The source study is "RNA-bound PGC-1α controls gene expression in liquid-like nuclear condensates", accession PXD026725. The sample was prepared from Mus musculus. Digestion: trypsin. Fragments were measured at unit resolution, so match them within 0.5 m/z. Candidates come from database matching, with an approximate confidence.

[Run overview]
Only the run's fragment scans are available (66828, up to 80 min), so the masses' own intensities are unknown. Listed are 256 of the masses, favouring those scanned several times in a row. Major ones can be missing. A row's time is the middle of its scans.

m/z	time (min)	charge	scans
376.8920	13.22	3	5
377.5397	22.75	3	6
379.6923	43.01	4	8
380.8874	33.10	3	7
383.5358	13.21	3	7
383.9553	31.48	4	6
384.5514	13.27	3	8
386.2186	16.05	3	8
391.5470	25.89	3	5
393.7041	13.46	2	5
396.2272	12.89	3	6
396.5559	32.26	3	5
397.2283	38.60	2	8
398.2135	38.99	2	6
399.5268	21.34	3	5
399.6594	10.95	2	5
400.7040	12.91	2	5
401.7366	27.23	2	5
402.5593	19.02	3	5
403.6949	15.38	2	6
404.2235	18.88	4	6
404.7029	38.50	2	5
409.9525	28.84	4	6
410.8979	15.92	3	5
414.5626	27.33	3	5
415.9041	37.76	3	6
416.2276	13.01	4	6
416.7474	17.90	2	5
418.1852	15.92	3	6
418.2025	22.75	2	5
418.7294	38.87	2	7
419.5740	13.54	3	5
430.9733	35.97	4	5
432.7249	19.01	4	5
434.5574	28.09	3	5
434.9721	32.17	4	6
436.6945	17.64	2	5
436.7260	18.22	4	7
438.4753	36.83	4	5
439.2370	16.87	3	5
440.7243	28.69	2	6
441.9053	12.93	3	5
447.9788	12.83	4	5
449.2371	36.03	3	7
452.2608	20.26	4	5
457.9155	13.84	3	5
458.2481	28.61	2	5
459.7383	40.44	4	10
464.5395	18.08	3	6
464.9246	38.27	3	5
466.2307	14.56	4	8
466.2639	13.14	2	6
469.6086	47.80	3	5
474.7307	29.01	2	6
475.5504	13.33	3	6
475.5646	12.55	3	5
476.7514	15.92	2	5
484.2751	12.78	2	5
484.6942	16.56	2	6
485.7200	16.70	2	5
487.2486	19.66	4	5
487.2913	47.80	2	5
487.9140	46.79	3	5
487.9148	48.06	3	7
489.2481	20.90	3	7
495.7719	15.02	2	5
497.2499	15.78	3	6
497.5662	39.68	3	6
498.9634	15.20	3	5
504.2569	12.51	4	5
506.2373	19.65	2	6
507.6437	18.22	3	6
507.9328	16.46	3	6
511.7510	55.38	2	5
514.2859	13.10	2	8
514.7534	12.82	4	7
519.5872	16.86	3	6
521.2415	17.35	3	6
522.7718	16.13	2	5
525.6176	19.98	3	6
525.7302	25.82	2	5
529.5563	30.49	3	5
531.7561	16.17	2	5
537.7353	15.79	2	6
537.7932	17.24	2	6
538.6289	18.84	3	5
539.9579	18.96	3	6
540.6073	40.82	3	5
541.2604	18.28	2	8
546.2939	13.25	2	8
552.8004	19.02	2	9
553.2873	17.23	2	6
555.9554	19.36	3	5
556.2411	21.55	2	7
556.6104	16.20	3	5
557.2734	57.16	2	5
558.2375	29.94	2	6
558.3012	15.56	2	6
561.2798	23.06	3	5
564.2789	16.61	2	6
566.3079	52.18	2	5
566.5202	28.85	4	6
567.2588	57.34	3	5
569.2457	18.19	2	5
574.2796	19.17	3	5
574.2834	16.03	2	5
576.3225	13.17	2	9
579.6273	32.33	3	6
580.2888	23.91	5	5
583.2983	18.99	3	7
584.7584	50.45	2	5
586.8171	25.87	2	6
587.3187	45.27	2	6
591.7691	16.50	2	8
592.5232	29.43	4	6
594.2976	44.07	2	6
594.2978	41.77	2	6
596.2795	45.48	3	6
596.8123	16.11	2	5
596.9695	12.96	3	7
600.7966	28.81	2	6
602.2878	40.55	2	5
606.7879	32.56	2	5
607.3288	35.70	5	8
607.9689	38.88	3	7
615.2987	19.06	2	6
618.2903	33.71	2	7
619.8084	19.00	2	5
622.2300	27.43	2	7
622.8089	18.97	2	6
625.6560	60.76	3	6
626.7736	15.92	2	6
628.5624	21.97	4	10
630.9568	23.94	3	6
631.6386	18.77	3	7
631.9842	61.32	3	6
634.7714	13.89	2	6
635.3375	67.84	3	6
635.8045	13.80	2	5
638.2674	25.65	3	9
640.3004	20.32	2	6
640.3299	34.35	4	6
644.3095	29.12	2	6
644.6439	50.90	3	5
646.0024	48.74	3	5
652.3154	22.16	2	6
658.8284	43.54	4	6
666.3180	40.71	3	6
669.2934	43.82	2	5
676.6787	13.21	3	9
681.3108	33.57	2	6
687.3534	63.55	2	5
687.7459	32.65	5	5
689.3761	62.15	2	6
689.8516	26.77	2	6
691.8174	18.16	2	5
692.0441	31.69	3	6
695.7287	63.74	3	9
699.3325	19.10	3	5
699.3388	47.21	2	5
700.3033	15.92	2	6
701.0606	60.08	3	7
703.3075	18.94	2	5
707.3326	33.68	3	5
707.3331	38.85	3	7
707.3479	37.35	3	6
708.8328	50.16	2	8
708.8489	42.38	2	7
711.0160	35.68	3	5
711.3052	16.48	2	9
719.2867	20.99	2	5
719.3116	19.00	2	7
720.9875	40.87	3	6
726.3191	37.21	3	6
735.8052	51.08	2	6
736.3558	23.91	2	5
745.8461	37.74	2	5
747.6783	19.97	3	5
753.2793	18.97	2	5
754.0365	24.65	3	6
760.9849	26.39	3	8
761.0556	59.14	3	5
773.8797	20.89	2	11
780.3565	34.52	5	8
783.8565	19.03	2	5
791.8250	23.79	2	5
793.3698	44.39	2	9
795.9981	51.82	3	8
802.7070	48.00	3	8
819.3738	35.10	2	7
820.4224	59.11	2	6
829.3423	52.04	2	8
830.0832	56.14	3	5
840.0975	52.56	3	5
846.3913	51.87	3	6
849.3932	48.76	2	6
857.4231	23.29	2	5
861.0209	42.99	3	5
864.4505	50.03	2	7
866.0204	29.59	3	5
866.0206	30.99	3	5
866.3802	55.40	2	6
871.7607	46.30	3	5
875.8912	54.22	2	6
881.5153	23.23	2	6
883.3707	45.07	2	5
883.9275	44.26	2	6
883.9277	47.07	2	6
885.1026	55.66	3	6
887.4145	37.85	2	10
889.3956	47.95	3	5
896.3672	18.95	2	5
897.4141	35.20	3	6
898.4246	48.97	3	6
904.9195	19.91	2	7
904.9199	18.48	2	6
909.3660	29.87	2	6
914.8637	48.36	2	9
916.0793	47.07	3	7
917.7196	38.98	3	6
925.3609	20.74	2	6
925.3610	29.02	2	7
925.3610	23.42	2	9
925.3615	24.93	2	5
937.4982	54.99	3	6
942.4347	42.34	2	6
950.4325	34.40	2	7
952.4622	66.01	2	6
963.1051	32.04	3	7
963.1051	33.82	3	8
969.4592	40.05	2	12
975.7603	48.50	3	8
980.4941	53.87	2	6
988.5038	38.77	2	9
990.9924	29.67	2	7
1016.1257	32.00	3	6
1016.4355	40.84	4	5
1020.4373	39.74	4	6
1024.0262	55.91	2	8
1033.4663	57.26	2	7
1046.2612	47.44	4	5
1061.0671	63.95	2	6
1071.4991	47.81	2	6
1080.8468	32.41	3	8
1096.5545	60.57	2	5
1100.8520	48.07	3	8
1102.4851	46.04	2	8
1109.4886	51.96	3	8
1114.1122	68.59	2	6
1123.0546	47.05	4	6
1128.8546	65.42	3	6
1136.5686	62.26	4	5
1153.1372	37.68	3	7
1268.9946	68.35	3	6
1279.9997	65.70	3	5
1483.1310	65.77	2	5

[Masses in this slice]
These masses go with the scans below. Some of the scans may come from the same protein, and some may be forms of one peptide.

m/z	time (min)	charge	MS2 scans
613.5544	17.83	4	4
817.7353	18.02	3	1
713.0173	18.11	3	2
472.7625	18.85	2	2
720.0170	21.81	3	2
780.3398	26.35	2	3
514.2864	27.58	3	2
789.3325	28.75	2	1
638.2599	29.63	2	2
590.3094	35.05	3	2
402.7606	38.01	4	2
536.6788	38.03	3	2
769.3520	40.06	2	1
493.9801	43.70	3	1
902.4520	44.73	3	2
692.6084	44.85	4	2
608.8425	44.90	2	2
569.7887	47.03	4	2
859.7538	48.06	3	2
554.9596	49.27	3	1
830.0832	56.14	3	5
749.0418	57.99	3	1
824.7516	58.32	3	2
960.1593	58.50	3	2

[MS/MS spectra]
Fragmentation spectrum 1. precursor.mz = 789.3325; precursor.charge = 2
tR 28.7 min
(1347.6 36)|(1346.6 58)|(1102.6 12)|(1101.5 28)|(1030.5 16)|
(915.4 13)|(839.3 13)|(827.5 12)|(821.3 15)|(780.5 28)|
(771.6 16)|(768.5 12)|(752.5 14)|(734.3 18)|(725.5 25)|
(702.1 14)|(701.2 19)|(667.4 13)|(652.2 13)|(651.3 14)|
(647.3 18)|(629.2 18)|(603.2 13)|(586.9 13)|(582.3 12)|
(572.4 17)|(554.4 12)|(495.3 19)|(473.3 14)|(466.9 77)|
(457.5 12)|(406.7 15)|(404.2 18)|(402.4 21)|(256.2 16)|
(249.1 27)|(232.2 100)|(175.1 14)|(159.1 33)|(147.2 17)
Ranking:
- [+42.0106]-SSGWADERGGEGDGR (probable)
Protein: Serine/arginine-rich splicing factor 9 (Srsf9, Q9D0B0)
Assignments: 159.1 = W immonium | 175.1 = y1 | 232.2 = y2 | 256.2 = b3-H2O | 402.4 = y8²⁺ | 404.2 = y4 | 466.9 = y9²⁺ | 572.4 = y6-H2O | 629.2 = y7-H2O or b6-NH3 | 647.3 = y7 | 780.5 = parent-H2O²⁺ | 915.4 = y9-NH3 | 1030.5 = y10-NH3 | 1101.5 = y11-NH3 | 1102.6 = y11-NH3 iso1 | 1346.6 = b13 | 1347.6 = b13 iso1

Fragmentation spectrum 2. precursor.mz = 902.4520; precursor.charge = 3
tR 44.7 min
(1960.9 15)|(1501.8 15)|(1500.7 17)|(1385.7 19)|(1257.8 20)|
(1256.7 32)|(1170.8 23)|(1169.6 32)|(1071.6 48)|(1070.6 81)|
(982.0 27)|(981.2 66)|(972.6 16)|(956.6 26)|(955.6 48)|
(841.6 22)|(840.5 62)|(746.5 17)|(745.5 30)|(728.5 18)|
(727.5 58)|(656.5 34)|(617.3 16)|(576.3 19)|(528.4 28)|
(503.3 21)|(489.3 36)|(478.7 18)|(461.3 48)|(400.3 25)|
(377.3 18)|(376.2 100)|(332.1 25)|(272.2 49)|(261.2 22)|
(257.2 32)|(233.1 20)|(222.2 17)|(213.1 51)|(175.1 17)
Ranking:
- KKPDYLPYAEDESVDDLAQQKPR (secure)
Protein: U4/U6.U5 tri-snRNP-associated protein 1 (Sart1, Q9Z315)
Assignments: 175.1 = y1 | 257.2 = b2 | 272.2 = y2 | 400.3 = y3 | 478.7 = y8²⁺ or b12-NH3³⁺ | 503.3 = b8²⁺ | 528.4 = y4 | 656.5 = y5 | 727.5 = y6 | 745.5 = b6 | 746.5 = b6 iso1 | 840.5 = y7 | 841.6 = y7 iso1 | 955.6 = y8 | 956.6 = y8 iso1 | 981.2 = y17²⁺ | 1070.6 = y9 | 1071.6 = y9 iso1 | 1169.6 = y10 | 1170.8 = y10 iso1 | 1256.7 = y11 | 1257.8 = y11 iso1 | 1385.7 = y12 | 1500.7 = y13 | 1501.8 = y13 iso1 | 1960.9 = y17

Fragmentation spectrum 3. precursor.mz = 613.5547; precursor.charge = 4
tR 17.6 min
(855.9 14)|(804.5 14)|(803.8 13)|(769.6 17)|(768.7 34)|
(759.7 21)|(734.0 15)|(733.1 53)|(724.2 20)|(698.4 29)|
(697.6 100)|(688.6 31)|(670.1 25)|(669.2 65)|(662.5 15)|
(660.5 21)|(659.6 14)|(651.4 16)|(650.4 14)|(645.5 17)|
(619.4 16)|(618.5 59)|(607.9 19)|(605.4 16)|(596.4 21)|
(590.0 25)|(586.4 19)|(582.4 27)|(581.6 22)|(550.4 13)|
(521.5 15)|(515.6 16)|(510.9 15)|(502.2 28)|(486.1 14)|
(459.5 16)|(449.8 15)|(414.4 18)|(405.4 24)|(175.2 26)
Ranking:
- GEKEAAGTTAAAGTGGTTEQPPRHR (secure)
Protein: U4/U6.U5 tri-snRNP-associated protein 1 (Sart1, Q9Z315)
Assignments: 175.2 = y1 | 510.9 = y8²⁺ | 586.4 = b6 | 590.0 = y10²⁺ | 618.5 = y11²⁺ | 645.5 = y5-NH3 | 662.5 = y5 | 669.2 = y12²⁺ | 688.6 = y13-H2O²⁺ | 697.6 = y13²⁺ | 733.1 = y14²⁺ | 768.7 = y15²⁺

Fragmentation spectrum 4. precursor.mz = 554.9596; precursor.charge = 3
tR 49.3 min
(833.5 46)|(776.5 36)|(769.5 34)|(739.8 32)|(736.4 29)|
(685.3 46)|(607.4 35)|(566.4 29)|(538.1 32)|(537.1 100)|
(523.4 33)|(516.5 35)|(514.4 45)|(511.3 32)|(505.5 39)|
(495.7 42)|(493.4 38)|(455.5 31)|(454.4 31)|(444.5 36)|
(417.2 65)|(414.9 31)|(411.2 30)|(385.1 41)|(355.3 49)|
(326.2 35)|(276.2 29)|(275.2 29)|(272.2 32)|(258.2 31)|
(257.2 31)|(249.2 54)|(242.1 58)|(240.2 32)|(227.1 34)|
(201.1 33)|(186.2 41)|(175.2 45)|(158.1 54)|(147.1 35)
Ranking:
- NALGC[+57.0215]ENKGFALLQK (probable)
Protein: G patch domain-containing protein 11 (Gpatch11, Q3UFS4)
Assignments: 147.1 = y1 | 158.1 = a2 | 186.2 = b2 | 257.2 = y2-H2O | 275.2 = y2 | 444.5 = b8²⁺ | 739.8 = y13²⁺ | 776.5 = y7

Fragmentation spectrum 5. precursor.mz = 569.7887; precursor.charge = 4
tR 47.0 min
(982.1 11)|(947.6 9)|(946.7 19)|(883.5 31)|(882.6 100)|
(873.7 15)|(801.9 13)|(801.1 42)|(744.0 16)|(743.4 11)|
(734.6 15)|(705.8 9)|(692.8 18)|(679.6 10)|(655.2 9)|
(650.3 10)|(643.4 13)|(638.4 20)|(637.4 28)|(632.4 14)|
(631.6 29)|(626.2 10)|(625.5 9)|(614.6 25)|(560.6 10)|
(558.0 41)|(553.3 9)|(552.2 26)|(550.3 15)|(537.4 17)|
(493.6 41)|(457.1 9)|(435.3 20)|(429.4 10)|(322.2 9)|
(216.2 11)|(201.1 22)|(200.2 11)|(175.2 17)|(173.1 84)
Ranking:
- SILAKYDEELEGERPHSFR (secure)
Protein: U4/U6.U5 tri-snRNP-associated protein 1 (Sart1, Q9Z315)
Assignments: 173.1 = a2 | 175.2 = y1 | 201.1 = b2 | 322.2 = y2 | 493.6 = y8²⁺ | 558.0 = y9²⁺ | 614.6 = y10²⁺ | 631.6 = y15³⁺ | 637.4 = b11-H2O²⁺ | 643.4 = y5 | 655.2 = y16³⁺ | 692.8 = y17³⁺ | 743.4 = y12²⁺ | 801.1 = y13²⁺ | 882.6 = y14²⁺ | 946.7 = y15²⁺ | 982.1 = y16²⁺

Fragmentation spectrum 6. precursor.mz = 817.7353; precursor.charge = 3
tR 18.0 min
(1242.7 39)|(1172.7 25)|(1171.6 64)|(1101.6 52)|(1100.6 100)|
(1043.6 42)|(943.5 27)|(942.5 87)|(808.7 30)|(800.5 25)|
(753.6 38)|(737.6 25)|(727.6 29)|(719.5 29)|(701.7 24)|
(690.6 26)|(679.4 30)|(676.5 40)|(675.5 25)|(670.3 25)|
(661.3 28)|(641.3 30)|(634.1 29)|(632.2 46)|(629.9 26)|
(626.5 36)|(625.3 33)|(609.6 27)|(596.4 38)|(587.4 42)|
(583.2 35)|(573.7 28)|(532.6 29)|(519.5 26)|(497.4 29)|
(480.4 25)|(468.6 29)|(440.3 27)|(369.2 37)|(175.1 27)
Ranking:
- HRGEKEAAGTTAAAGTGGTTEQPPR (secure)
Protein: U4/U6.U5 tri-snRNP-associated protein 1 (Sart1, Q9Z315)
Assignments: 175.1 = y1 | 369.2 = y3 | 440.3 = b8²⁺ | 480.4 = b4 | 497.4 = y4 | 519.5 = b10²⁺ | 596.4 = b12-H2O²⁺ | 609.6 = b20³⁺ | 626.5 = y5 | 676.5 = b14²⁺ | 719.5 = b6-H2O | 727.6 = b23³⁺ or y6 | 737.6 = b6 | 942.5 = y9 | 943.5 = y9 iso1 | 1043.6 = y10 | 1100.6 = y11 | 1101.6 = y11 iso1 | 1171.6 = y12 | 1172.7 = y12 iso1 | 1242.7 = y13

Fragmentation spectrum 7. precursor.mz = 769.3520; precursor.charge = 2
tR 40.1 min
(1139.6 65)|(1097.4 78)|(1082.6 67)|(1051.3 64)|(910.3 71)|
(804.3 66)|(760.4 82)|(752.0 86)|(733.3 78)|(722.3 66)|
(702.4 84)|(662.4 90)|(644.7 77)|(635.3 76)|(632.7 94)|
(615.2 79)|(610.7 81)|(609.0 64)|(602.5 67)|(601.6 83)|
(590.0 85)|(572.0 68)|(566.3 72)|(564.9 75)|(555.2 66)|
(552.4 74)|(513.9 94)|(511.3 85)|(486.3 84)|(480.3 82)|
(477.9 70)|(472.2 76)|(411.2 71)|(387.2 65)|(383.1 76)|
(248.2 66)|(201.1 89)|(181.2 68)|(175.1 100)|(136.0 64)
Ranking:
- EASAKLESSSEDER (probable)
Protein: Acrosomal protein KIAA1210 (Kiaa1210, E9Q0C6)
Assignments: 175.1 = y1 | 201.1 = b2 | 635.3 = y5 | 722.3 = y6 | 760.4 = parent-H2O²⁺ | 1051.3 = y9

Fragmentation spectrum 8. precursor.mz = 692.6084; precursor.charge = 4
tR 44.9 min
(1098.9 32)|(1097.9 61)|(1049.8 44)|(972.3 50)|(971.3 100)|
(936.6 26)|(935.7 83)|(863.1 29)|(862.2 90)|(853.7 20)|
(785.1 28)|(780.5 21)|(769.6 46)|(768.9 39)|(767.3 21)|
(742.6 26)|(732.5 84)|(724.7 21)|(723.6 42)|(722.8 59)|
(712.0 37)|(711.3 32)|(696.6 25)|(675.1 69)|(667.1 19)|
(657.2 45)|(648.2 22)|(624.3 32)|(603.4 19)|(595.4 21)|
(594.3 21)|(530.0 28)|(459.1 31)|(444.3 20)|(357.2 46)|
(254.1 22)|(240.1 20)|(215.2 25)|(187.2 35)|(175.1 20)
Ranking:
- ESSAAQPGVAFSVDNTIKRPNPAPGTR (probable)
Protein: Leucine-rich repeat protein SHOC-2 (Shoc2, O88520)
Assignments: 175.1 = y1 | 624.3 = y17³⁺ | 711.3 = y13²⁺ or b8-NH3 | 732.5 = y21³⁺ | 768.9 = y14²⁺ | 862.2 = y16²⁺ | 935.7 = y17²⁺ | 971.3 = y18²⁺ | 1097.9 = y21²⁺

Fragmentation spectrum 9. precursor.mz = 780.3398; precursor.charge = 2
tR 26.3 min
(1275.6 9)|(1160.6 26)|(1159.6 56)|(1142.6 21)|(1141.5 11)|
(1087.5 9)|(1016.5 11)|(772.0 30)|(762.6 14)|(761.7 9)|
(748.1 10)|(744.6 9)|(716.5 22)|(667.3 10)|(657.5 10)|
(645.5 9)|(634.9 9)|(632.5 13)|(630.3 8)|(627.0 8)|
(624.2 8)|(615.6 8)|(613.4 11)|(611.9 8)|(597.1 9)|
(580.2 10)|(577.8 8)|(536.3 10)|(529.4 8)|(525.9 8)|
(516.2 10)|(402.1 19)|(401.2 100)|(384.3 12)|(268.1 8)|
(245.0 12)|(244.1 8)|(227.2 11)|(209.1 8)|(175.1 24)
Ranking:
- QRGWEEEEDPER (secure)
Protein: U4/U6.U5 tri-snRNP-associated protein 1 (Sart1, Q9Z315)
Assignments: 175.1 = y1 | 268.1 = b2-NH3 | 384.3 = y3-NH3 | 401.2 = y3 | 402.1 = y3 iso1 | 516.2 = y4 | 645.5 = y5 | 657.5 = b5 | 716.5 = y11²⁺ | 1016.5 = a8 | 1141.5 = b9-H2O | 1142.6 = b9-NH3 | 1159.6 = b9 | 1160.6 = b9 iso1 | 1275.6 = y10

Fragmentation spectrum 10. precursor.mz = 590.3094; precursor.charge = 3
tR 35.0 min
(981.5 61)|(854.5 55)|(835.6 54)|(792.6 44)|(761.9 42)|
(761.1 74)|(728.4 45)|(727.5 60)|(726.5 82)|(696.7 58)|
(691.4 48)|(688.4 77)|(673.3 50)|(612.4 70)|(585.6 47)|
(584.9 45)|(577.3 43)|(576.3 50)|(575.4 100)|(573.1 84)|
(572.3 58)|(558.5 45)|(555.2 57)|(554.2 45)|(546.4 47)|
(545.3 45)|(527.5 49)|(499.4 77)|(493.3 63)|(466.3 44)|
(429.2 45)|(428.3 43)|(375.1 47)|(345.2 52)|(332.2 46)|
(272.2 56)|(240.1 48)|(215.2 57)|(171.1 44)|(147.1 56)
Ranking:
- AC[+57.0215]QQLDAQKNIQVPR (secure)
Protein: G patch domain-containing protein 11 (Gpatch11, Q3UFS4)
Assignments: 272.2 = y2 | 332.2 = a3 | 428.3 = y7²⁺ or y11³⁺ | 499.4 = y4 | 527.5 = y9²⁺ | 584.9 = y10²⁺ | 612.4 = y5 | 726.5 = y6 | 854.5 = y7

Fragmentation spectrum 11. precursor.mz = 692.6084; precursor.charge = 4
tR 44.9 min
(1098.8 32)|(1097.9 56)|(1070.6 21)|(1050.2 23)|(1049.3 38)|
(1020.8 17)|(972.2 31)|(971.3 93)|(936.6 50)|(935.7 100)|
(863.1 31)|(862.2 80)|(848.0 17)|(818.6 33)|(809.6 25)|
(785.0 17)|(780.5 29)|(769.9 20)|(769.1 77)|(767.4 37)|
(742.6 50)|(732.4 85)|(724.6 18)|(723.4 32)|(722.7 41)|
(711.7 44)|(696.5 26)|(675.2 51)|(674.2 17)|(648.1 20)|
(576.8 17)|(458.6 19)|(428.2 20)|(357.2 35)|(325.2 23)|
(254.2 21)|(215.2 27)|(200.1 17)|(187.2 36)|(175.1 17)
Same precursor as scan 8 and at about the same time. Shared peaks include that scan's y1, y14²⁺, y16²⁺, y17²⁺, y18²⁺, y21²⁺ and y21³⁺.
Ranking:
- ESSAAQPGVAFSVDNTIKRPNPAPGTR (secure)
Protein: Leucine-rich repeat protein SHOC-2 (Shoc2, O88520)
Assignments: 175.1 = y1 | 357.2 = b4-H2O or y7²⁺ | 428.2 = b5-H2O | 674.2 = b14²⁺ | 711.7 = y13²⁺ | 732.4 = y21³⁺ | 769.1 = y14²⁺ | 809.6 = y8 or y15-H2O²⁺ | 818.6 = y15²⁺ | 862.2 = y16²⁺ | 935.7 = y17²⁺ | 971.3 = y18²⁺ | 1020.8 = y19²⁺ | 1049.3 = y20²⁺ | 1097.9 = y21²⁺

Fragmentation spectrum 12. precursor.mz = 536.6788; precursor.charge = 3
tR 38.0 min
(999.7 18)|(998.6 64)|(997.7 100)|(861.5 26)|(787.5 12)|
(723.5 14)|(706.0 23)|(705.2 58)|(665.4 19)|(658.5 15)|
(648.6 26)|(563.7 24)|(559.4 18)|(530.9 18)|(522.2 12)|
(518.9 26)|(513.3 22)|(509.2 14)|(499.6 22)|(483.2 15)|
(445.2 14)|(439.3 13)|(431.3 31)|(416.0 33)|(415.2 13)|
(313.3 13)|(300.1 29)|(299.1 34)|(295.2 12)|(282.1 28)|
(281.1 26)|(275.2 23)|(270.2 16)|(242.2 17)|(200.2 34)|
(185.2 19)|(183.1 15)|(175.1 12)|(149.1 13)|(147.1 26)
Ranking:
- AKLGLKPLEVNAVKK (secure)
Protein: U4/U6.U5 tri-snRNP-associated protein 1 (Sart1, Q9Z315)
Assignments: 147.1 = y1 | 183.1 = b2-NH3 | 200.2 = b2 | 242.2 = b5²⁺ | 275.2 = y2 | 295.2 = b3-H2O | 313.3 = b3 | 499.6 = y9²⁺ | 513.3 = y14³⁺ | 530.9 = parent-H2O³⁺ | 559.4 = y5 | 563.7 = y10²⁺ | 648.6 = y12²⁺ | 658.5 = y6 | 705.2 = y13²⁺ | 787.5 = y7 | 997.7 = y9 | 998.6 = y9 iso1

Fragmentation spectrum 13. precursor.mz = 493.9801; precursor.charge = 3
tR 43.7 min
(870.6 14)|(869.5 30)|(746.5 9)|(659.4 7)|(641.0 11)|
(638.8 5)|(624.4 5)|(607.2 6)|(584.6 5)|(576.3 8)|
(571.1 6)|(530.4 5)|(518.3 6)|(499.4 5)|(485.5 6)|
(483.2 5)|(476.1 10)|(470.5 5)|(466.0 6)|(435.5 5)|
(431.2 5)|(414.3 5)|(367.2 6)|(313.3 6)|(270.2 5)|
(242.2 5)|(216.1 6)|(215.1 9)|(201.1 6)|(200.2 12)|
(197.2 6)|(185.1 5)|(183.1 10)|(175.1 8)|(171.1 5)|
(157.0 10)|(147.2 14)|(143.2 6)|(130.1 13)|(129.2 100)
Against scan 12, this peptide measures about 128.10 Da lighter. The peaks in common include scan 12's b2, b3, b5²⁺ and y1. Shifted by that mass, divided by the ion's charge: scan 12's y5 to 431.2 (y4 here), y6 to 530.4 (y5 here), y7 to 659.4 (y6 here), y9 to 869.5 (y8 here), y9²⁺ to 435.5 (y8²⁺ here).
Ranking:
- AKLGLKPLEVNAVK (secure)
Protein: U4/U6.U5 tri-snRNP-associated protein 1 (Sart1, Q9Z315)
Assignments: 129.2 = y1-H2O | 147.2 = y1 | 157.0 = b3²⁺ | 183.1 = b2-NH3 | 200.2 = b2 | 242.2 = b5²⁺ | 313.3 = b3 | 414.3 = y4-NH3 | 431.2 = y4 | 435.5 = y8²⁺ | 476.1 = b9²⁺ | 499.4 = y9²⁺ | 530.4 = y5 | 584.6 = y11²⁺ | 641.0 = y12²⁺ | 659.4 = y6 | 869.5 = y8 | 870.6 = y8 iso1

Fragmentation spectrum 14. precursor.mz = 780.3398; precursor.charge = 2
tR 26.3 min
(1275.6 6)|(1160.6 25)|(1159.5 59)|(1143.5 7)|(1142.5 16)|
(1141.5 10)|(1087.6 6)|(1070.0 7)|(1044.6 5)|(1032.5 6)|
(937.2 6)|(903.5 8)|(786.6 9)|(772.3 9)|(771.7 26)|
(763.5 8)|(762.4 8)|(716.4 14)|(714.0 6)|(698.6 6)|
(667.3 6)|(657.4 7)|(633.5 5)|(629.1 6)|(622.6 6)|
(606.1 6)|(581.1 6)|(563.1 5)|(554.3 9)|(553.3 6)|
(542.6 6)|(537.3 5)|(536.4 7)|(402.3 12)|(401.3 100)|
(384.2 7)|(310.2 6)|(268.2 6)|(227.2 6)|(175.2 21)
The same precursor as scan 9 and at about the same time. Shared peaks include that scan's b5, b9, y1, y3, y10 and y11²⁺.
Ranking:
- QRGWEEEEDPER (secure)
Protein: U4/U6.U5 tri-snRNP-associated protein 1 (Sart1, Q9Z315)
Assignments: 175.2 = y1 | 268.2 = b2-NH3 | 384.2 = y3-NH3 | 401.3 = y3 | 402.3 = y3 iso1 | 657.4 = b5 | 716.4 = y11²⁺ | 771.7 = parent-H2O²⁺ | 786.6 = b6 | 903.5 = y7 | 1032.5 = y8 | 1044.6 = b8 | 1141.5 = b9-H2O | 1142.5 = b9-NH3 | 1143.5 = b9-NH3 iso1 | 1159.5 = b9 | 1160.6 = b9 iso1 | 1275.6 = y10

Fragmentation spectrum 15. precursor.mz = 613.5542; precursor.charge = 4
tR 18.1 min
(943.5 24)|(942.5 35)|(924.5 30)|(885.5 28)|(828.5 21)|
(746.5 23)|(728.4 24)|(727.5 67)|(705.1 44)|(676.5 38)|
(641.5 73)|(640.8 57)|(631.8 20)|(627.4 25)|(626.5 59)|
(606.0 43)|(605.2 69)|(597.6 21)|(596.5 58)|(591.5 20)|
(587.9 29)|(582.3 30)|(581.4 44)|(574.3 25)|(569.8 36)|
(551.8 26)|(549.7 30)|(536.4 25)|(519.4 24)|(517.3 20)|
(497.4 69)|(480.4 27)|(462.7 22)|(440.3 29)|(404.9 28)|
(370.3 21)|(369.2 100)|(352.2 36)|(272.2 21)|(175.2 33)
The same neutral mass as scan 6, at another charge and at about the same time. Shared peaks include that scan's b8²⁺, b10²⁺, b14²⁺, y1, y3, y4, y5 and y9.
Ranking:
- HRGEKEAAGTTAAAGTGGTTEQPPR (secure)
Protein: U4/U6.U5 tri-snRNP-associated protein 1 (Sart1, Q9Z315)
Assignments: 175.2 = y1 | 272.2 = y2 | 369.2 = y3 | 370.3 = y3 iso1 | 404.9 = b7²⁺ | 440.3 = b8²⁺ | 480.4 = b4 | 497.4 = y4 | 519.4 = b10²⁺ | 569.8 = b11²⁺ | 596.5 = b12-H2O²⁺ | 605.2 = b12²⁺ | 626.5 = y5 | 627.4 = y5 iso1 | 640.8 = b13²⁺ | 676.5 = b14²⁺ | 705.1 = b15²⁺ | 727.5 = y6 | 728.4 = y6 iso1 | 746.5 = b16-H2O²⁺ | 828.5 = y7 | 885.5 = y8 | 942.5 = y9 | 943.5 = y9 iso1

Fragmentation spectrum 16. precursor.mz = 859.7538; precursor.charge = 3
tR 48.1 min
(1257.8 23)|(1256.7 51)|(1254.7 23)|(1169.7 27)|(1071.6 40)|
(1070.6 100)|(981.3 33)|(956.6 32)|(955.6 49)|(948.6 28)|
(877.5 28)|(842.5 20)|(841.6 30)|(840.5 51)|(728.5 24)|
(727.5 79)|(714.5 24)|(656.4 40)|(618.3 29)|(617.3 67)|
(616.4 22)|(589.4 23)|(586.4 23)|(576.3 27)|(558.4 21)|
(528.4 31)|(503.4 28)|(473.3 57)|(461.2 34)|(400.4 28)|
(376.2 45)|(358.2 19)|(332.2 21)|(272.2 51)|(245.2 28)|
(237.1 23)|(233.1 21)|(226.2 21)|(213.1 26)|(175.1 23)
Against scan 2, the neutral mass is about 128.09 Da lighter. The peaks in common include scan 2's y5, y6, y7, y8, y9, y10, y11 and y17²⁺. Moved by the same mass: that scan's b6 to 617.3 (b5 here).
Ranking:
- KPDYLPYAEDESVDDLAQQKPR (secure)
Protein: U4/U6.U5 tri-snRNP-associated protein 1 (Sart1, Q9Z315)
Assignments: 175.1 = y1 | 226.2 = b2 | 272.2 = y2 | 400.4 = y3 | 528.4 = y4 | 589.4 = a5 | 617.3 = b5 | 618.3 = b5 iso1 | 656.4 = y5 | 714.5 = b6 | 727.5 = y6 | 728.5 = y6 iso1 | 840.5 = y7 | 841.6 = y7 iso1 | 877.5 = b7 | 948.6 = b8 | 955.6 = y8 | 956.6 = y8 iso1 | 981.3 = y17²⁺ | 1070.6 = y9 | 1071.6 = y9 iso1 | 1169.7 = y10 | 1256.7 = y11 | 1257.8 = y11 iso1

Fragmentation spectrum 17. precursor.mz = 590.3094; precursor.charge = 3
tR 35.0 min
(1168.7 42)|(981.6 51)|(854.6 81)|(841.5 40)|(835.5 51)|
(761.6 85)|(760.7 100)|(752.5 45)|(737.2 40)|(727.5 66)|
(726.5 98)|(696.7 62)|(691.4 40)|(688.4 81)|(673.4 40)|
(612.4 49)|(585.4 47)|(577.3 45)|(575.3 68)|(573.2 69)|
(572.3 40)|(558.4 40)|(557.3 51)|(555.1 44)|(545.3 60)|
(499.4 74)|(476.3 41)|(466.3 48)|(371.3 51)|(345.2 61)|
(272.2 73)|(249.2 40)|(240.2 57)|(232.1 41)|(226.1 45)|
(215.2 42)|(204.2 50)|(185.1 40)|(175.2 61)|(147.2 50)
The same precursor as scan 10 and at about the same time. Shared peaks include that scan's y2, y4, y5, y6 and y7.
Ranking:
- AC[+57.0215]QQLDAQKNIQVPR (secure)
Protein: G patch domain-containing protein 11 (Gpatch11, Q3UFS4)
Assignments: 175.2 = y1 | 204.2 = a2 | 232.1 = b2 | 272.2 = y2 | 371.3 = y3 | 499.4 = y4 | 612.4 = y5 | 726.5 = y6 | 854.6 = y7 | 1168.7 = y10

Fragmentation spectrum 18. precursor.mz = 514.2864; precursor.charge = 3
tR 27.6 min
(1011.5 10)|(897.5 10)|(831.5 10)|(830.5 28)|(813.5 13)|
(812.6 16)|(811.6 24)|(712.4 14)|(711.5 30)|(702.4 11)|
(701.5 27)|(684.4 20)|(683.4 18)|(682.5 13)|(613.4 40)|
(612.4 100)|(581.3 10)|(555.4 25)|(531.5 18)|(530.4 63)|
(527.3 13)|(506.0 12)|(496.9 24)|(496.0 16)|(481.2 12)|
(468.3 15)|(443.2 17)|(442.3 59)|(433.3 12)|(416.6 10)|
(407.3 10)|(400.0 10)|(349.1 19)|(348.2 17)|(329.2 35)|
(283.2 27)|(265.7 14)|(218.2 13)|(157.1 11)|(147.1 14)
Ranking:
- RGDIIGVEGNPGKTK (secure)
Protein: Lysine--tRNA ligase (Kars1, Q99MN1)
Assignments: 147.1 = y1 | 265.7 = y5²⁺ | 329.2 = b3 | 433.3 = y4 | 442.3 = b4 | 443.2 = b4 iso1 | 527.3 = a5 | 530.4 = y5 | 531.5 = y5 iso1 | 555.4 = b5 | 612.4 = b6 | 613.4 = b6 iso1 | 683.4 = y7-H2O or a7 | 701.5 = y7 | 702.4 = y7 iso1 | 711.5 = b7 | 712.4 = b7 iso1 | 830.5 = y8 | 831.5 = y8 iso1 | 897.5 = b9 | 1011.5 = b10

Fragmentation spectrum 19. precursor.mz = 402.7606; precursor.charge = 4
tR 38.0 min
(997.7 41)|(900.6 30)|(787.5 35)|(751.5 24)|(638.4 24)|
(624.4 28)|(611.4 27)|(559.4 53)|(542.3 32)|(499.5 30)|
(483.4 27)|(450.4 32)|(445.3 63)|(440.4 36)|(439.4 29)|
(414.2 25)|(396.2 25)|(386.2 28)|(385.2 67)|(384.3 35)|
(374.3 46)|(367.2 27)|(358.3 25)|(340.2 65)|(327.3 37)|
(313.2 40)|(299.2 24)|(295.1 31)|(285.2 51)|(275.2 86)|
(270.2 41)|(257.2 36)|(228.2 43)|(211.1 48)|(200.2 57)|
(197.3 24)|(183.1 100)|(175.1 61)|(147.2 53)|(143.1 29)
The same neutral mass as scan 12, in a different charge state and at about the same time. Shared peaks include scan 12's b2, b3, y1, y2, y5, y7, y9 and y9²⁺.
Ranking:
- AKLGLKPLEVNAVKK (secure)
Protein: U4/U6.U5 tri-snRNP-associated protein 1 (Sart1, Q9Z315)
Assignments: 147.2 = y1 | 183.1 = b2-NH3 | 200.2 = b2 | 257.2 = y2-H2O | 275.2 = y2 | 285.2 = a3 | 313.2 = b3 | 374.3 = y3 | 445.3 = y4 | 483.4 = b5 | 499.5 = y9²⁺ | 559.4 = y5 | 787.5 = y7 | 900.6 = y8 | 997.7 = y9

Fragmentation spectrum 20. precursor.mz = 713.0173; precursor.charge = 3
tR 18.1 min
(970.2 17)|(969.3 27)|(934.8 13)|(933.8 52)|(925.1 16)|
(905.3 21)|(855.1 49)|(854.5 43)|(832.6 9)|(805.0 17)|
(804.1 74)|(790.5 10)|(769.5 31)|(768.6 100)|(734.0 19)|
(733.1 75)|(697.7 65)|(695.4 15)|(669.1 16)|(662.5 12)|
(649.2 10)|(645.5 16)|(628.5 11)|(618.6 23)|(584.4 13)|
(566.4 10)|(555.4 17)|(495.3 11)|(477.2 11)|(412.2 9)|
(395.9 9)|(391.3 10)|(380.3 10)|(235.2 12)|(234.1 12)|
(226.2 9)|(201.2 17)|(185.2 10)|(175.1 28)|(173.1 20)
Relative to scan 3, this peptide measures about 314.16 Da lighter. Shared peaks include that scan's y1, y5, y11²⁺, y12²⁺, y13²⁺, y14²⁺ and y15²⁺.
Ranking:
- EAAGTTAAAGTGGTTEQPPRHR (secure)
Protein: U4/U6.U5 tri-snRNP-associated protein 1 (Sart1, Q9Z315)
Assignments: 173.1 = a2 | 175.1 = y1 | 201.2 = b2 | 395.9 = y6²⁺ | 412.2 = b5-H2O | 584.4 = b7-H2O | 618.6 = y11²⁺ | 645.5 = y5-NH3 or a8 | 662.5 = y5 | 669.1 = y12²⁺ | 697.7 = y13²⁺ | 733.1 = y14²⁺ | 768.6 = y15²⁺ | 790.5 = y6 | 804.1 = y16²⁺ | 854.5 = y17²⁺ | 933.8 = y19²⁺ | 969.3 = y20²⁺

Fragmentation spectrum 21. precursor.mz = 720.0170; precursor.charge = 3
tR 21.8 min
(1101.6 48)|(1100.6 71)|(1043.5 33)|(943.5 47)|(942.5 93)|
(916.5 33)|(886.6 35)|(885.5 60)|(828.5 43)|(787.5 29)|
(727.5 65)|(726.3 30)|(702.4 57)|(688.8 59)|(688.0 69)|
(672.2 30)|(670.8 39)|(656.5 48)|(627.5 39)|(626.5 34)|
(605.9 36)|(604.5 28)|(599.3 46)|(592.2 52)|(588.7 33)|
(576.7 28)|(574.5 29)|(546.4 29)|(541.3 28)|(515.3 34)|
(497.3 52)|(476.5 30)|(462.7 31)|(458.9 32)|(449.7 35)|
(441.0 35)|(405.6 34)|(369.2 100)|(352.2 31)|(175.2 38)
Compared with scan 6, the neutral mass is about 293.15 Da lighter. Shared peaks include that scan's y1, y3, y4, y5, y9, y10 and y11.
Ranking:
- GEKEAAGTTAAAGTGGTTEQPPR (secure)
Protein: U4/U6.U5 tri-snRNP-associated protein 1 (Sart1, Q9Z315)
Assignments: 175.2 = y1 | 369.2 = y3 | 458.9 = b10²⁺ | 497.3 = y4 | 515.3 = b5 | 626.5 = y5 | 727.5 = y6 | 828.5 = y7 | 885.5 = y8 | 886.6 = y8 iso1 | 916.5 = b10 | 942.5 = y9 | 943.5 = y9 iso1 | 1043.5 = y10 | 1100.6 = y11 | 1101.6 = y11 iso1

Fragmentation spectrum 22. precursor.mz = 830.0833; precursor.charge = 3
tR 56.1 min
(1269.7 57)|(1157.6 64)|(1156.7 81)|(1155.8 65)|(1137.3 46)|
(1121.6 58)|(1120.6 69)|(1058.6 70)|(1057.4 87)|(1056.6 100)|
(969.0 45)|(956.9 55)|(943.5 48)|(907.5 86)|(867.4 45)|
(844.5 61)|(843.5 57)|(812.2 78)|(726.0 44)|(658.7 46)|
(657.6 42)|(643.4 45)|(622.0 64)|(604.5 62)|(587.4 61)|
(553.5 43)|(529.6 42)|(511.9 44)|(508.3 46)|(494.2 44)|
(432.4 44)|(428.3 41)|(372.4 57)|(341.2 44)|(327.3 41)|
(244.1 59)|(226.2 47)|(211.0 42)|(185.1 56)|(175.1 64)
Ranking:
- DKGVLQDGEDVLVNVNM[+15.9949]VDKER (probable)
Protein: U4/U6.U5 tri-snRNP-associated protein 1 (Sart1, Q9Z315)
Assignments: 175.1 = y1 | 244.1 = b2 | 432.4 = y3 | 529.6 = b10²⁺ | 867.4 = y15²⁺ | 907.5 = y7 | 1120.6 = y9 | 1121.6 = y9 iso1 | 1156.7 = b11 | 1269.7 = b12

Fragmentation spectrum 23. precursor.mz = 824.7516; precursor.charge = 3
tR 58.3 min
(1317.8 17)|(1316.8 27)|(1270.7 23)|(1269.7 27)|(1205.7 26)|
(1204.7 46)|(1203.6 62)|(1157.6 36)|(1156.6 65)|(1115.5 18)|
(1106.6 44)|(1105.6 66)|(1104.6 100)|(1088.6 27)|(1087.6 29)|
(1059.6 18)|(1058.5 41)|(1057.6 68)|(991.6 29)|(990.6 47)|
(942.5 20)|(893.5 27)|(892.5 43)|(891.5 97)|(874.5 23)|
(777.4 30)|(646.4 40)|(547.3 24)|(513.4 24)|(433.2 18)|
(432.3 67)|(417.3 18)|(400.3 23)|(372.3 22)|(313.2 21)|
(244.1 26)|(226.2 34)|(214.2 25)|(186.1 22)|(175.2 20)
Compared with scan 22, the neutral mass is about 16.00 Da lighter. Recurring here: that scan's b2, b11, b12, y1 and y3. Moved by the same mass: scan 22's y7 to 891.5, y9 to 1104.6.
Ranking:
- DKGVLQDGEDVLVNVNMVDKER (secure)
Protein: U4/U6.U5 tri-snRNP-associated protein 1 (Sart1, Q9Z315)
Assignments: 175.2 = y1 | 226.2 = b2-H2O | 244.1 = b2 | 372.3 = a4 | 400.3 = b4 | 432.3 = y3 | 433.2 = y3 iso1 | 513.4 = b5 | 547.3 = y4 | 646.4 = y5 | 777.4 = y6 | 874.5 = y7-NH3 | 891.5 = y7 | 892.5 = y7 iso1 | 942.5 = b9 | 990.6 = y8 | 991.6 = y8 iso1 | 1057.6 = b10 | 1058.5 = b10 iso1 | 1087.6 = y9-NH3 | 1104.6 = y9 | 1105.6 = y9 iso1 | 1115.5 = y20²⁺ | 1156.6 = b11 | 1157.6 = b11 iso1 | 1203.6 = y10 | 1204.7 = y10 iso1 | 1269.7 = b12 | 1270.7 = b12 iso1 | 1316.8 = y11 | 1317.8 = y11 iso1

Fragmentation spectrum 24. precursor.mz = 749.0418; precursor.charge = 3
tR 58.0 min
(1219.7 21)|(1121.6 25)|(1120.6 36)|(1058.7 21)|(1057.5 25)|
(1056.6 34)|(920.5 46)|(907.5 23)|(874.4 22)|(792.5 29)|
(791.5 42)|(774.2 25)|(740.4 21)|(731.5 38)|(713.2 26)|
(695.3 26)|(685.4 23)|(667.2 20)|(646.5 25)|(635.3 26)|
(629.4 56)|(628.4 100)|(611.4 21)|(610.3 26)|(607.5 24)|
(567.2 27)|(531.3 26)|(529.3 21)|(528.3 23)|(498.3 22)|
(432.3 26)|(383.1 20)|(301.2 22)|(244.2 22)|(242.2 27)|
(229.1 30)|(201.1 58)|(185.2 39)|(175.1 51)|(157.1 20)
Against scan 22, the neutral mass is about 243.12 Da lighter. Shared peaks include that scan's y1, y3, y7 and y9.
Ranking:
- GVLQDGEDVLVNVNM[+15.9949]VDKER (probable)
Protein: U4/U6.U5 tri-snRNP-associated protein 1 (Sart1, Q9Z315)
Assignments: 157.1 = b2 | 175.1 = y1 | 242.2 = a3 | 432.3 = y3 | 610.3 = y10²⁺ | 628.4 = y5-H2O | 646.5 = y5 | 667.2 = y11²⁺ | 774.2 = y13²⁺ | 791.5 = b15-H2O²⁺ | 907.5 = y7 | 1120.6 = y9 | 1121.6 = y9 iso1 | 1219.7 = y10

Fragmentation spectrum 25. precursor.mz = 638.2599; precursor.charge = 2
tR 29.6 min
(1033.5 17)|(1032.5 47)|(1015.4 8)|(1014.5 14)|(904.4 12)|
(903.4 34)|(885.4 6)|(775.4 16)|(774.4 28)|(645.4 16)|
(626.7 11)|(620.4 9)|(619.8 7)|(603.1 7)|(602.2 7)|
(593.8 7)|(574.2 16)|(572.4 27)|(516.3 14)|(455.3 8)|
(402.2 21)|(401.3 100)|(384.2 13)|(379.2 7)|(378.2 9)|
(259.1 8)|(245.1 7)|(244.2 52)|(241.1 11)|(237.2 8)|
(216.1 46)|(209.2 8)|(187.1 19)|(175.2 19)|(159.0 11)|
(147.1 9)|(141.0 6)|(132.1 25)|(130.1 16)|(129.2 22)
Relative to scan 9, this peptide measures about 284.16 Da lighter. The peaks in common include scan 9's y1, y3, y4 and y5.
Ranking:
- GWEEEEDPER (secure)
Protein: U4/U6.U5 tri-snRNP-associated protein 1 (Sart1, Q9Z315)
Assignments: 159.0 = W immonium | 175.2 = y1 | 216.1 = a2 | 244.2 = b2 | 384.2 = y3-NH3 | 401.3 = y3 | 402.2 = y3 iso1 | 516.3 = y4 | 645.4 = y5 | 774.4 = y6 | 775.4 = y6 iso1 | 885.4 = y7-H2O | 903.4 = y7 | 904.4 = y7 iso1 | 1014.5 = y8-H2O | 1032.5 = y8 | 1033.5 = y8 iso1

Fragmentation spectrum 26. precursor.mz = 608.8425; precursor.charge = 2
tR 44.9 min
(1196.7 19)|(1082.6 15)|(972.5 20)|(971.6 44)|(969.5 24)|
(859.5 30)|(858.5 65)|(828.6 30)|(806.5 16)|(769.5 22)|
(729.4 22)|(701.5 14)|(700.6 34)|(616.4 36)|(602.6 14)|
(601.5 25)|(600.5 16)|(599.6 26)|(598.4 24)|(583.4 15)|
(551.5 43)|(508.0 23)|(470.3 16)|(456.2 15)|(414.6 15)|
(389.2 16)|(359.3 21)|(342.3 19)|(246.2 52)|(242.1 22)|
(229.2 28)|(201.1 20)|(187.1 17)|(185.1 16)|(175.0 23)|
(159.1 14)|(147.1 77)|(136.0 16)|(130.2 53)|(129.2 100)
Ranking:
- DSGEKVLEIVK (secure)
Protein: U4/U6.U5 tri-snRNP-associated protein 1 (Sart1, Q9Z315)
Assignments: 129.2 = y1-H2O | 147.1 = y1 | 175.0 = a2 | 185.1 = b2-H2O | 229.2 = y2-NH3 | 242.1 = b3-H2O | 246.2 = y2 | 342.3 = y3-NH3 | 359.3 = y3 | 389.2 = b4 | 470.3 = y4-H2O or y8-H2O²⁺ | 508.0 = y9²⁺ | 551.5 = y10²⁺ | 583.4 = y5-H2O | 601.5 = y5 | 616.4 = b6 | 700.6 = y6 | 701.5 = y6 iso1 | 729.4 = b7 | 828.6 = y7 | 858.5 = b8 | 859.5 = b8 iso1 | 971.6 = b9 | 972.5 = b9 iso1

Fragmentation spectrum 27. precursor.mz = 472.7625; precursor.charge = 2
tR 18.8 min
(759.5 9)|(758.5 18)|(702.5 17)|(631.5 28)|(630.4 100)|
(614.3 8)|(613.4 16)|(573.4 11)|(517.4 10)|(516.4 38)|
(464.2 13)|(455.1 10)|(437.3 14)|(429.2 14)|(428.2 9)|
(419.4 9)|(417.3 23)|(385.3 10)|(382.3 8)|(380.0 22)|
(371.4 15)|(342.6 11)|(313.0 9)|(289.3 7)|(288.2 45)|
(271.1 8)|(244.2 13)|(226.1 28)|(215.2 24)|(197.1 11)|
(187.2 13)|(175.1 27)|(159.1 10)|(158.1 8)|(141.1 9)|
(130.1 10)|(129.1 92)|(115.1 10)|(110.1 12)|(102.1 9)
Ranking:
- ADKNVELR (secure)
Protein: U4/U6.U5 tri-snRNP-associated protein 1 (Sart1, Q9Z315)
Assignments: 158.1 = y1-NH3 | 159.1 = a2 | 175.1 = y1 | 187.2 = b2 | 271.1 = y2-NH3 | 288.2 = y2 | 380.0 = y6²⁺ | 417.3 = y3 | 429.2 = b4 | 437.3 = y7²⁺ | 516.4 = y4 | 517.4 = y4 iso1 | 613.4 = y5-NH3 | 614.3 = y5-NH3 iso1 | 630.4 = y5 | 631.5 = y5 iso1 | 758.5 = y6 | 759.5 = y6 iso1

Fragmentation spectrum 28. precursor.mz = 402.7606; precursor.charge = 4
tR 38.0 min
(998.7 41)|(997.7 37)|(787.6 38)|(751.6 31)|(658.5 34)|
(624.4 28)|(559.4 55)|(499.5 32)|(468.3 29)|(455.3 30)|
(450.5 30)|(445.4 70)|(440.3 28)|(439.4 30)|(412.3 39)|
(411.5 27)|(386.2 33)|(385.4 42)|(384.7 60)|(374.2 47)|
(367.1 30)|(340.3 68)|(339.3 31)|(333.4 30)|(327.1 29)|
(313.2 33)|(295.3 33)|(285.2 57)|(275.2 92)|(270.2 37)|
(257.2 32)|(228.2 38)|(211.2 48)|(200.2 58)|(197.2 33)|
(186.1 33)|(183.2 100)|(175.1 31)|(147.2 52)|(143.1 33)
Same precursor as scan 19 and at about the same time. The peaks in common include scan 19's y1, y2, y3, y4, y5, y7, y9 and y9²⁺.
Ranking:
- AKLGLKPLEVNAVKK (secure)
Protein: U4/U6.U5 tri-snRNP-associated protein 1 (Sart1, Q9Z315)
Assignments: 147.2 = y1 | 183.2 = b2-NH3 | 200.2 = b2 | 257.2 = y2-H2O | 275.2 = y2 | 313.2 = b3 | 333.4 = y9³⁺ | 374.2 = y3 | 411.5 = b8²⁺ | 439.4 = b13-H2O³⁺ | 445.4 = y4 | 499.5 = y9²⁺ | 559.4 = y5 | 658.5 = y6 | 787.6 = y7 | 997.7 = y9

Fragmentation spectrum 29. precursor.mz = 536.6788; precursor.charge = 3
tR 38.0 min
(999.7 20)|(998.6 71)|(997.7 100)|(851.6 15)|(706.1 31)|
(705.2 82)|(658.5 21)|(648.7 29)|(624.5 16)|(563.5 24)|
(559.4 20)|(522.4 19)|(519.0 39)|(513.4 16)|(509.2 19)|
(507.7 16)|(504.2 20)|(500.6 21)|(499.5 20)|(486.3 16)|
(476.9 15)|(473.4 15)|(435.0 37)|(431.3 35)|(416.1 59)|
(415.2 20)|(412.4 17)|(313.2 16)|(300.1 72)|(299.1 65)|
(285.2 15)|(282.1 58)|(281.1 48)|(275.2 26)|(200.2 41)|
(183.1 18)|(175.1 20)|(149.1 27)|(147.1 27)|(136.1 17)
Same precursor as scan 12 and at about the same time. Shared peaks include that scan's y5, y6, y9, y9²⁺, y10²⁺, y12²⁺, y13²⁺ and y14³⁺.
Ranking:
- AKLGLKPLEVNAVKK (secure)
Protein: U4/U6.U5 tri-snRNP-associated protein 1 (Sart1, Q9Z315)
Assignments: 147.1 = y1 | 183.1 = b2-NH3 | 200.2 = b2 | 275.2 = y2 | 285.2 = a3 | 313.2 = b3 | 412.4 = b12³⁺ | 499.5 = y9²⁺ | 513.4 = y14³⁺ | 559.4 = y5 | 563.5 = y10²⁺ | 648.7 = y12²⁺ | 658.5 = y6 | 705.2 = y13²⁺ | 997.7 = y9 | 998.6 = y9 iso1

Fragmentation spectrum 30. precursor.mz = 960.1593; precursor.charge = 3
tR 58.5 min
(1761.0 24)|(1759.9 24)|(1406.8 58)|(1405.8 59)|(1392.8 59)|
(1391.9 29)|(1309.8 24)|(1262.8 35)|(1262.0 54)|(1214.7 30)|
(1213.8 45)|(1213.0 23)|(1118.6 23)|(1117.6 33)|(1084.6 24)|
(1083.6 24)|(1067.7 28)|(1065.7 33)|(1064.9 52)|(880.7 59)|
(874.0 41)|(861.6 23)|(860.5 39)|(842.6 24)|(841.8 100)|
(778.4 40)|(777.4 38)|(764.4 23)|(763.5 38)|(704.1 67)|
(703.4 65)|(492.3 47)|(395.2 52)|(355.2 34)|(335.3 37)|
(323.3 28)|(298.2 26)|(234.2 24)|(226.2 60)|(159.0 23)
Ranking:
- SATPPPAEPASLPQEPPKAFSWASVTSK (probable)
Protein: Ras GTPase-activating protein-binding protein 2 (G3bp2, P97379)
Assignments: 234.2 = y2 | 335.3 = y3 | 703.4 = y13²⁺ | 778.4 = y7 | 841.8 = y24³⁺ | 874.0 = y25³⁺ | 880.7 = y16²⁺ | 1064.9 = y20²⁺ | 1083.6 = y10 | 1213.0 = y23²⁺ | 1262.0 = y24²⁺ | 1405.8 = y13 | 1406.8 = y13 iso1 | 1759.9 = y16 | 1761.0 = y16 iso1

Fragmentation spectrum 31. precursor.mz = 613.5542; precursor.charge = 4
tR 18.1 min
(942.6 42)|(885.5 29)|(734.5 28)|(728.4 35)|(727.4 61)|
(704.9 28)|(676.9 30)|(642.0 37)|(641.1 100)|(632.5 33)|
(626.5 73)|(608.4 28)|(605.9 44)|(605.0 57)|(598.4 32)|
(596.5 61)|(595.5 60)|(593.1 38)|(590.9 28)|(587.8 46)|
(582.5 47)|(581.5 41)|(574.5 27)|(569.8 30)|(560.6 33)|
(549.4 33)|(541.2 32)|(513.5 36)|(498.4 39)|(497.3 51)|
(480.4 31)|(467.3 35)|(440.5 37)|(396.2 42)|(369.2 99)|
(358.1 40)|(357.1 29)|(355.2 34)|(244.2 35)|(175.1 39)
Same precursor as scan 15 and at about the same time. Shared peaks include scan 15's b15²⁺, y1, y3, y4, y5, y6, y8 and y9.
Ranking:
- HRGEKEAAGTTAAAGTGGTTEQPPR (secure)
Protein: U4/U6.U5 tri-snRNP-associated protein 1 (Sart1, Q9Z315)
Assignments: 175.1 = y1 | 369.2 = y3 | 440.5 = b8²⁺ | 497.3 = y4 | 569.8 = b11²⁺ | 608.4 = b5 | 626.5 = y5 | 641.1 = b13²⁺ | 704.9 = b15²⁺ | 727.4 = y6 | 728.4 = y6 iso1 | 885.5 = y8 | 942.6 = y9

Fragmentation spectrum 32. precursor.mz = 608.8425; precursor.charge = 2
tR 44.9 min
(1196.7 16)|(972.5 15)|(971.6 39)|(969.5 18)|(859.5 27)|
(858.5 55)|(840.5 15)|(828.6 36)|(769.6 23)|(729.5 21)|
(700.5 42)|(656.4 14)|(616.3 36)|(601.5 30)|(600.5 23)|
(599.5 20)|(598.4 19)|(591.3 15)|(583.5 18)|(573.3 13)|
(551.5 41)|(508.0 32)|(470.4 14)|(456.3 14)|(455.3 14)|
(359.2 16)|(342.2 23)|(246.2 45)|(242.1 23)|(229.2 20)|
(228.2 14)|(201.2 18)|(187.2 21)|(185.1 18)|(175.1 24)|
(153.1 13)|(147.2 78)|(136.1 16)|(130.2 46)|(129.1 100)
The same precursor as scan 26 and at about the same time. Shared peaks include that scan's y1, y2, y3, y5, y6, y7, y9²⁺ and y10²⁺.
Ranking:
- DSGEKVLEIVK (secure)
Protein: U4/U6.U5 tri-snRNP-associated protein 1 (Sart1, Q9Z315)
Assignments: 129.1 = y1-H2O | 147.2 = y1 | 175.1 = a2 | 185.1 = b2-H2O | 228.2 = y2-H2O | 229.2 = y2-NH3 | 242.1 = b3-H2O | 246.2 = y2 | 359.2 = y3 | 470.4 = y4-H2O or y8-H2O²⁺ | 508.0 = y9²⁺ | 551.5 = y10²⁺ | 583.5 = y5-H2O | 598.4 = b6-H2O | 601.5 = y5 | 616.3 = b6 | 700.5 = y6 | 729.5 = b7 | 828.6 = y7 | 840.5 = b8-H2O | 858.5 = b8 | 859.5 = b8 iso1 | 971.6 = b9 | 972.5 = b9 iso1

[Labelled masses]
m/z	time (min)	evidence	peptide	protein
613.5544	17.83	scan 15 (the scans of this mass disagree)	HRGEKEAAGTTAAAGTGGTTEQPPR	Sart1
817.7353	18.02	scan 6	HRGEKEAAGTTAAAGTGGTTEQPPR	Sart1
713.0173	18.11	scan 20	EAAGTTAAAGTGGTTEQPPRHR	Sart1
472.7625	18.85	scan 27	ADKNVELR	Sart1
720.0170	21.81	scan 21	GEKEAAGTTAAAGTGGTTEQPPR	Sart1
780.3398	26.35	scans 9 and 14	QRGWEEEEDPER	Sart1
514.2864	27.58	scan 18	RGDIIGVEGNPGKTK	Kars1
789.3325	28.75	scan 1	[+42.0106]-SSGWADERGGEGDGR	Srsf9
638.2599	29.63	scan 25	GWEEEEDPER	Sart1
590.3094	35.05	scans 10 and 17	AC[+57.0215]QQLDAQKNIQVPR	Gpatch11
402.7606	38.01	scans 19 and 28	AKLGLKPLEVNAVKK	Sart1
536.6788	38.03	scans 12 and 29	AKLGLKPLEVNAVKK	Sart1
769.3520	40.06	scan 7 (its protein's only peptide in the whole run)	EASAKLESSSEDER	Kiaa1210 (rests on one peptide)
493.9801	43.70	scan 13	AKLGLKPLEVNAVK	Sart1
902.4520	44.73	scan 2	KKPDYLPYAEDESVDDLAQQKPR	Sart1
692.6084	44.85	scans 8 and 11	ESSAAQPGVAFSVDNTIKRPNPAPGTR	Shoc2
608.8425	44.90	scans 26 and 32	DSGEKVLEIVK	Sart1
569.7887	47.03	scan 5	SILAKYDEELEGERPHSFR	Sart1
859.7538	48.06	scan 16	KPDYLPYAEDESVDDLAQQKPR	Sart1
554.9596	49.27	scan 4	NALGC[+57.0215]ENKGFALLQK	Gpatch11
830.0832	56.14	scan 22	DKGVLQDGEDVLVNVNM[+15.9949]VDKER	Sart1
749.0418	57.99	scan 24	GVLQDGEDVLVNVNM[+15.9949]VDKER	Sart1
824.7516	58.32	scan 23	DKGVLQDGEDVLVNVNMVDKER	Sart1
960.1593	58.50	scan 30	SATPPPAEPASLPQEPPKAFSWASVTSK	G3bp2

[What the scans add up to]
- Scans 2, 3, 5, 6, 9, 12, 13, 14, 15, 16, 19, 20, 21, 22, 23, 24, 25, 26, 27, 28, 29, 31 and 32: 15 peptides of U4/U6.U5 tri-snRNP-associated protein 1 (Sart1, Q9Z315). These scans cover residues 7-33, 128-142, 278-307, 309-350, 526-536 and 542-553 of its 806 residues.
- Scans 4, 10 and 17: 2 peptides of G patch domain-containing protein 11 (Gpatch11, Q3UFS4). These scans cover residues 65-79 and 168-182 of its 262 residues.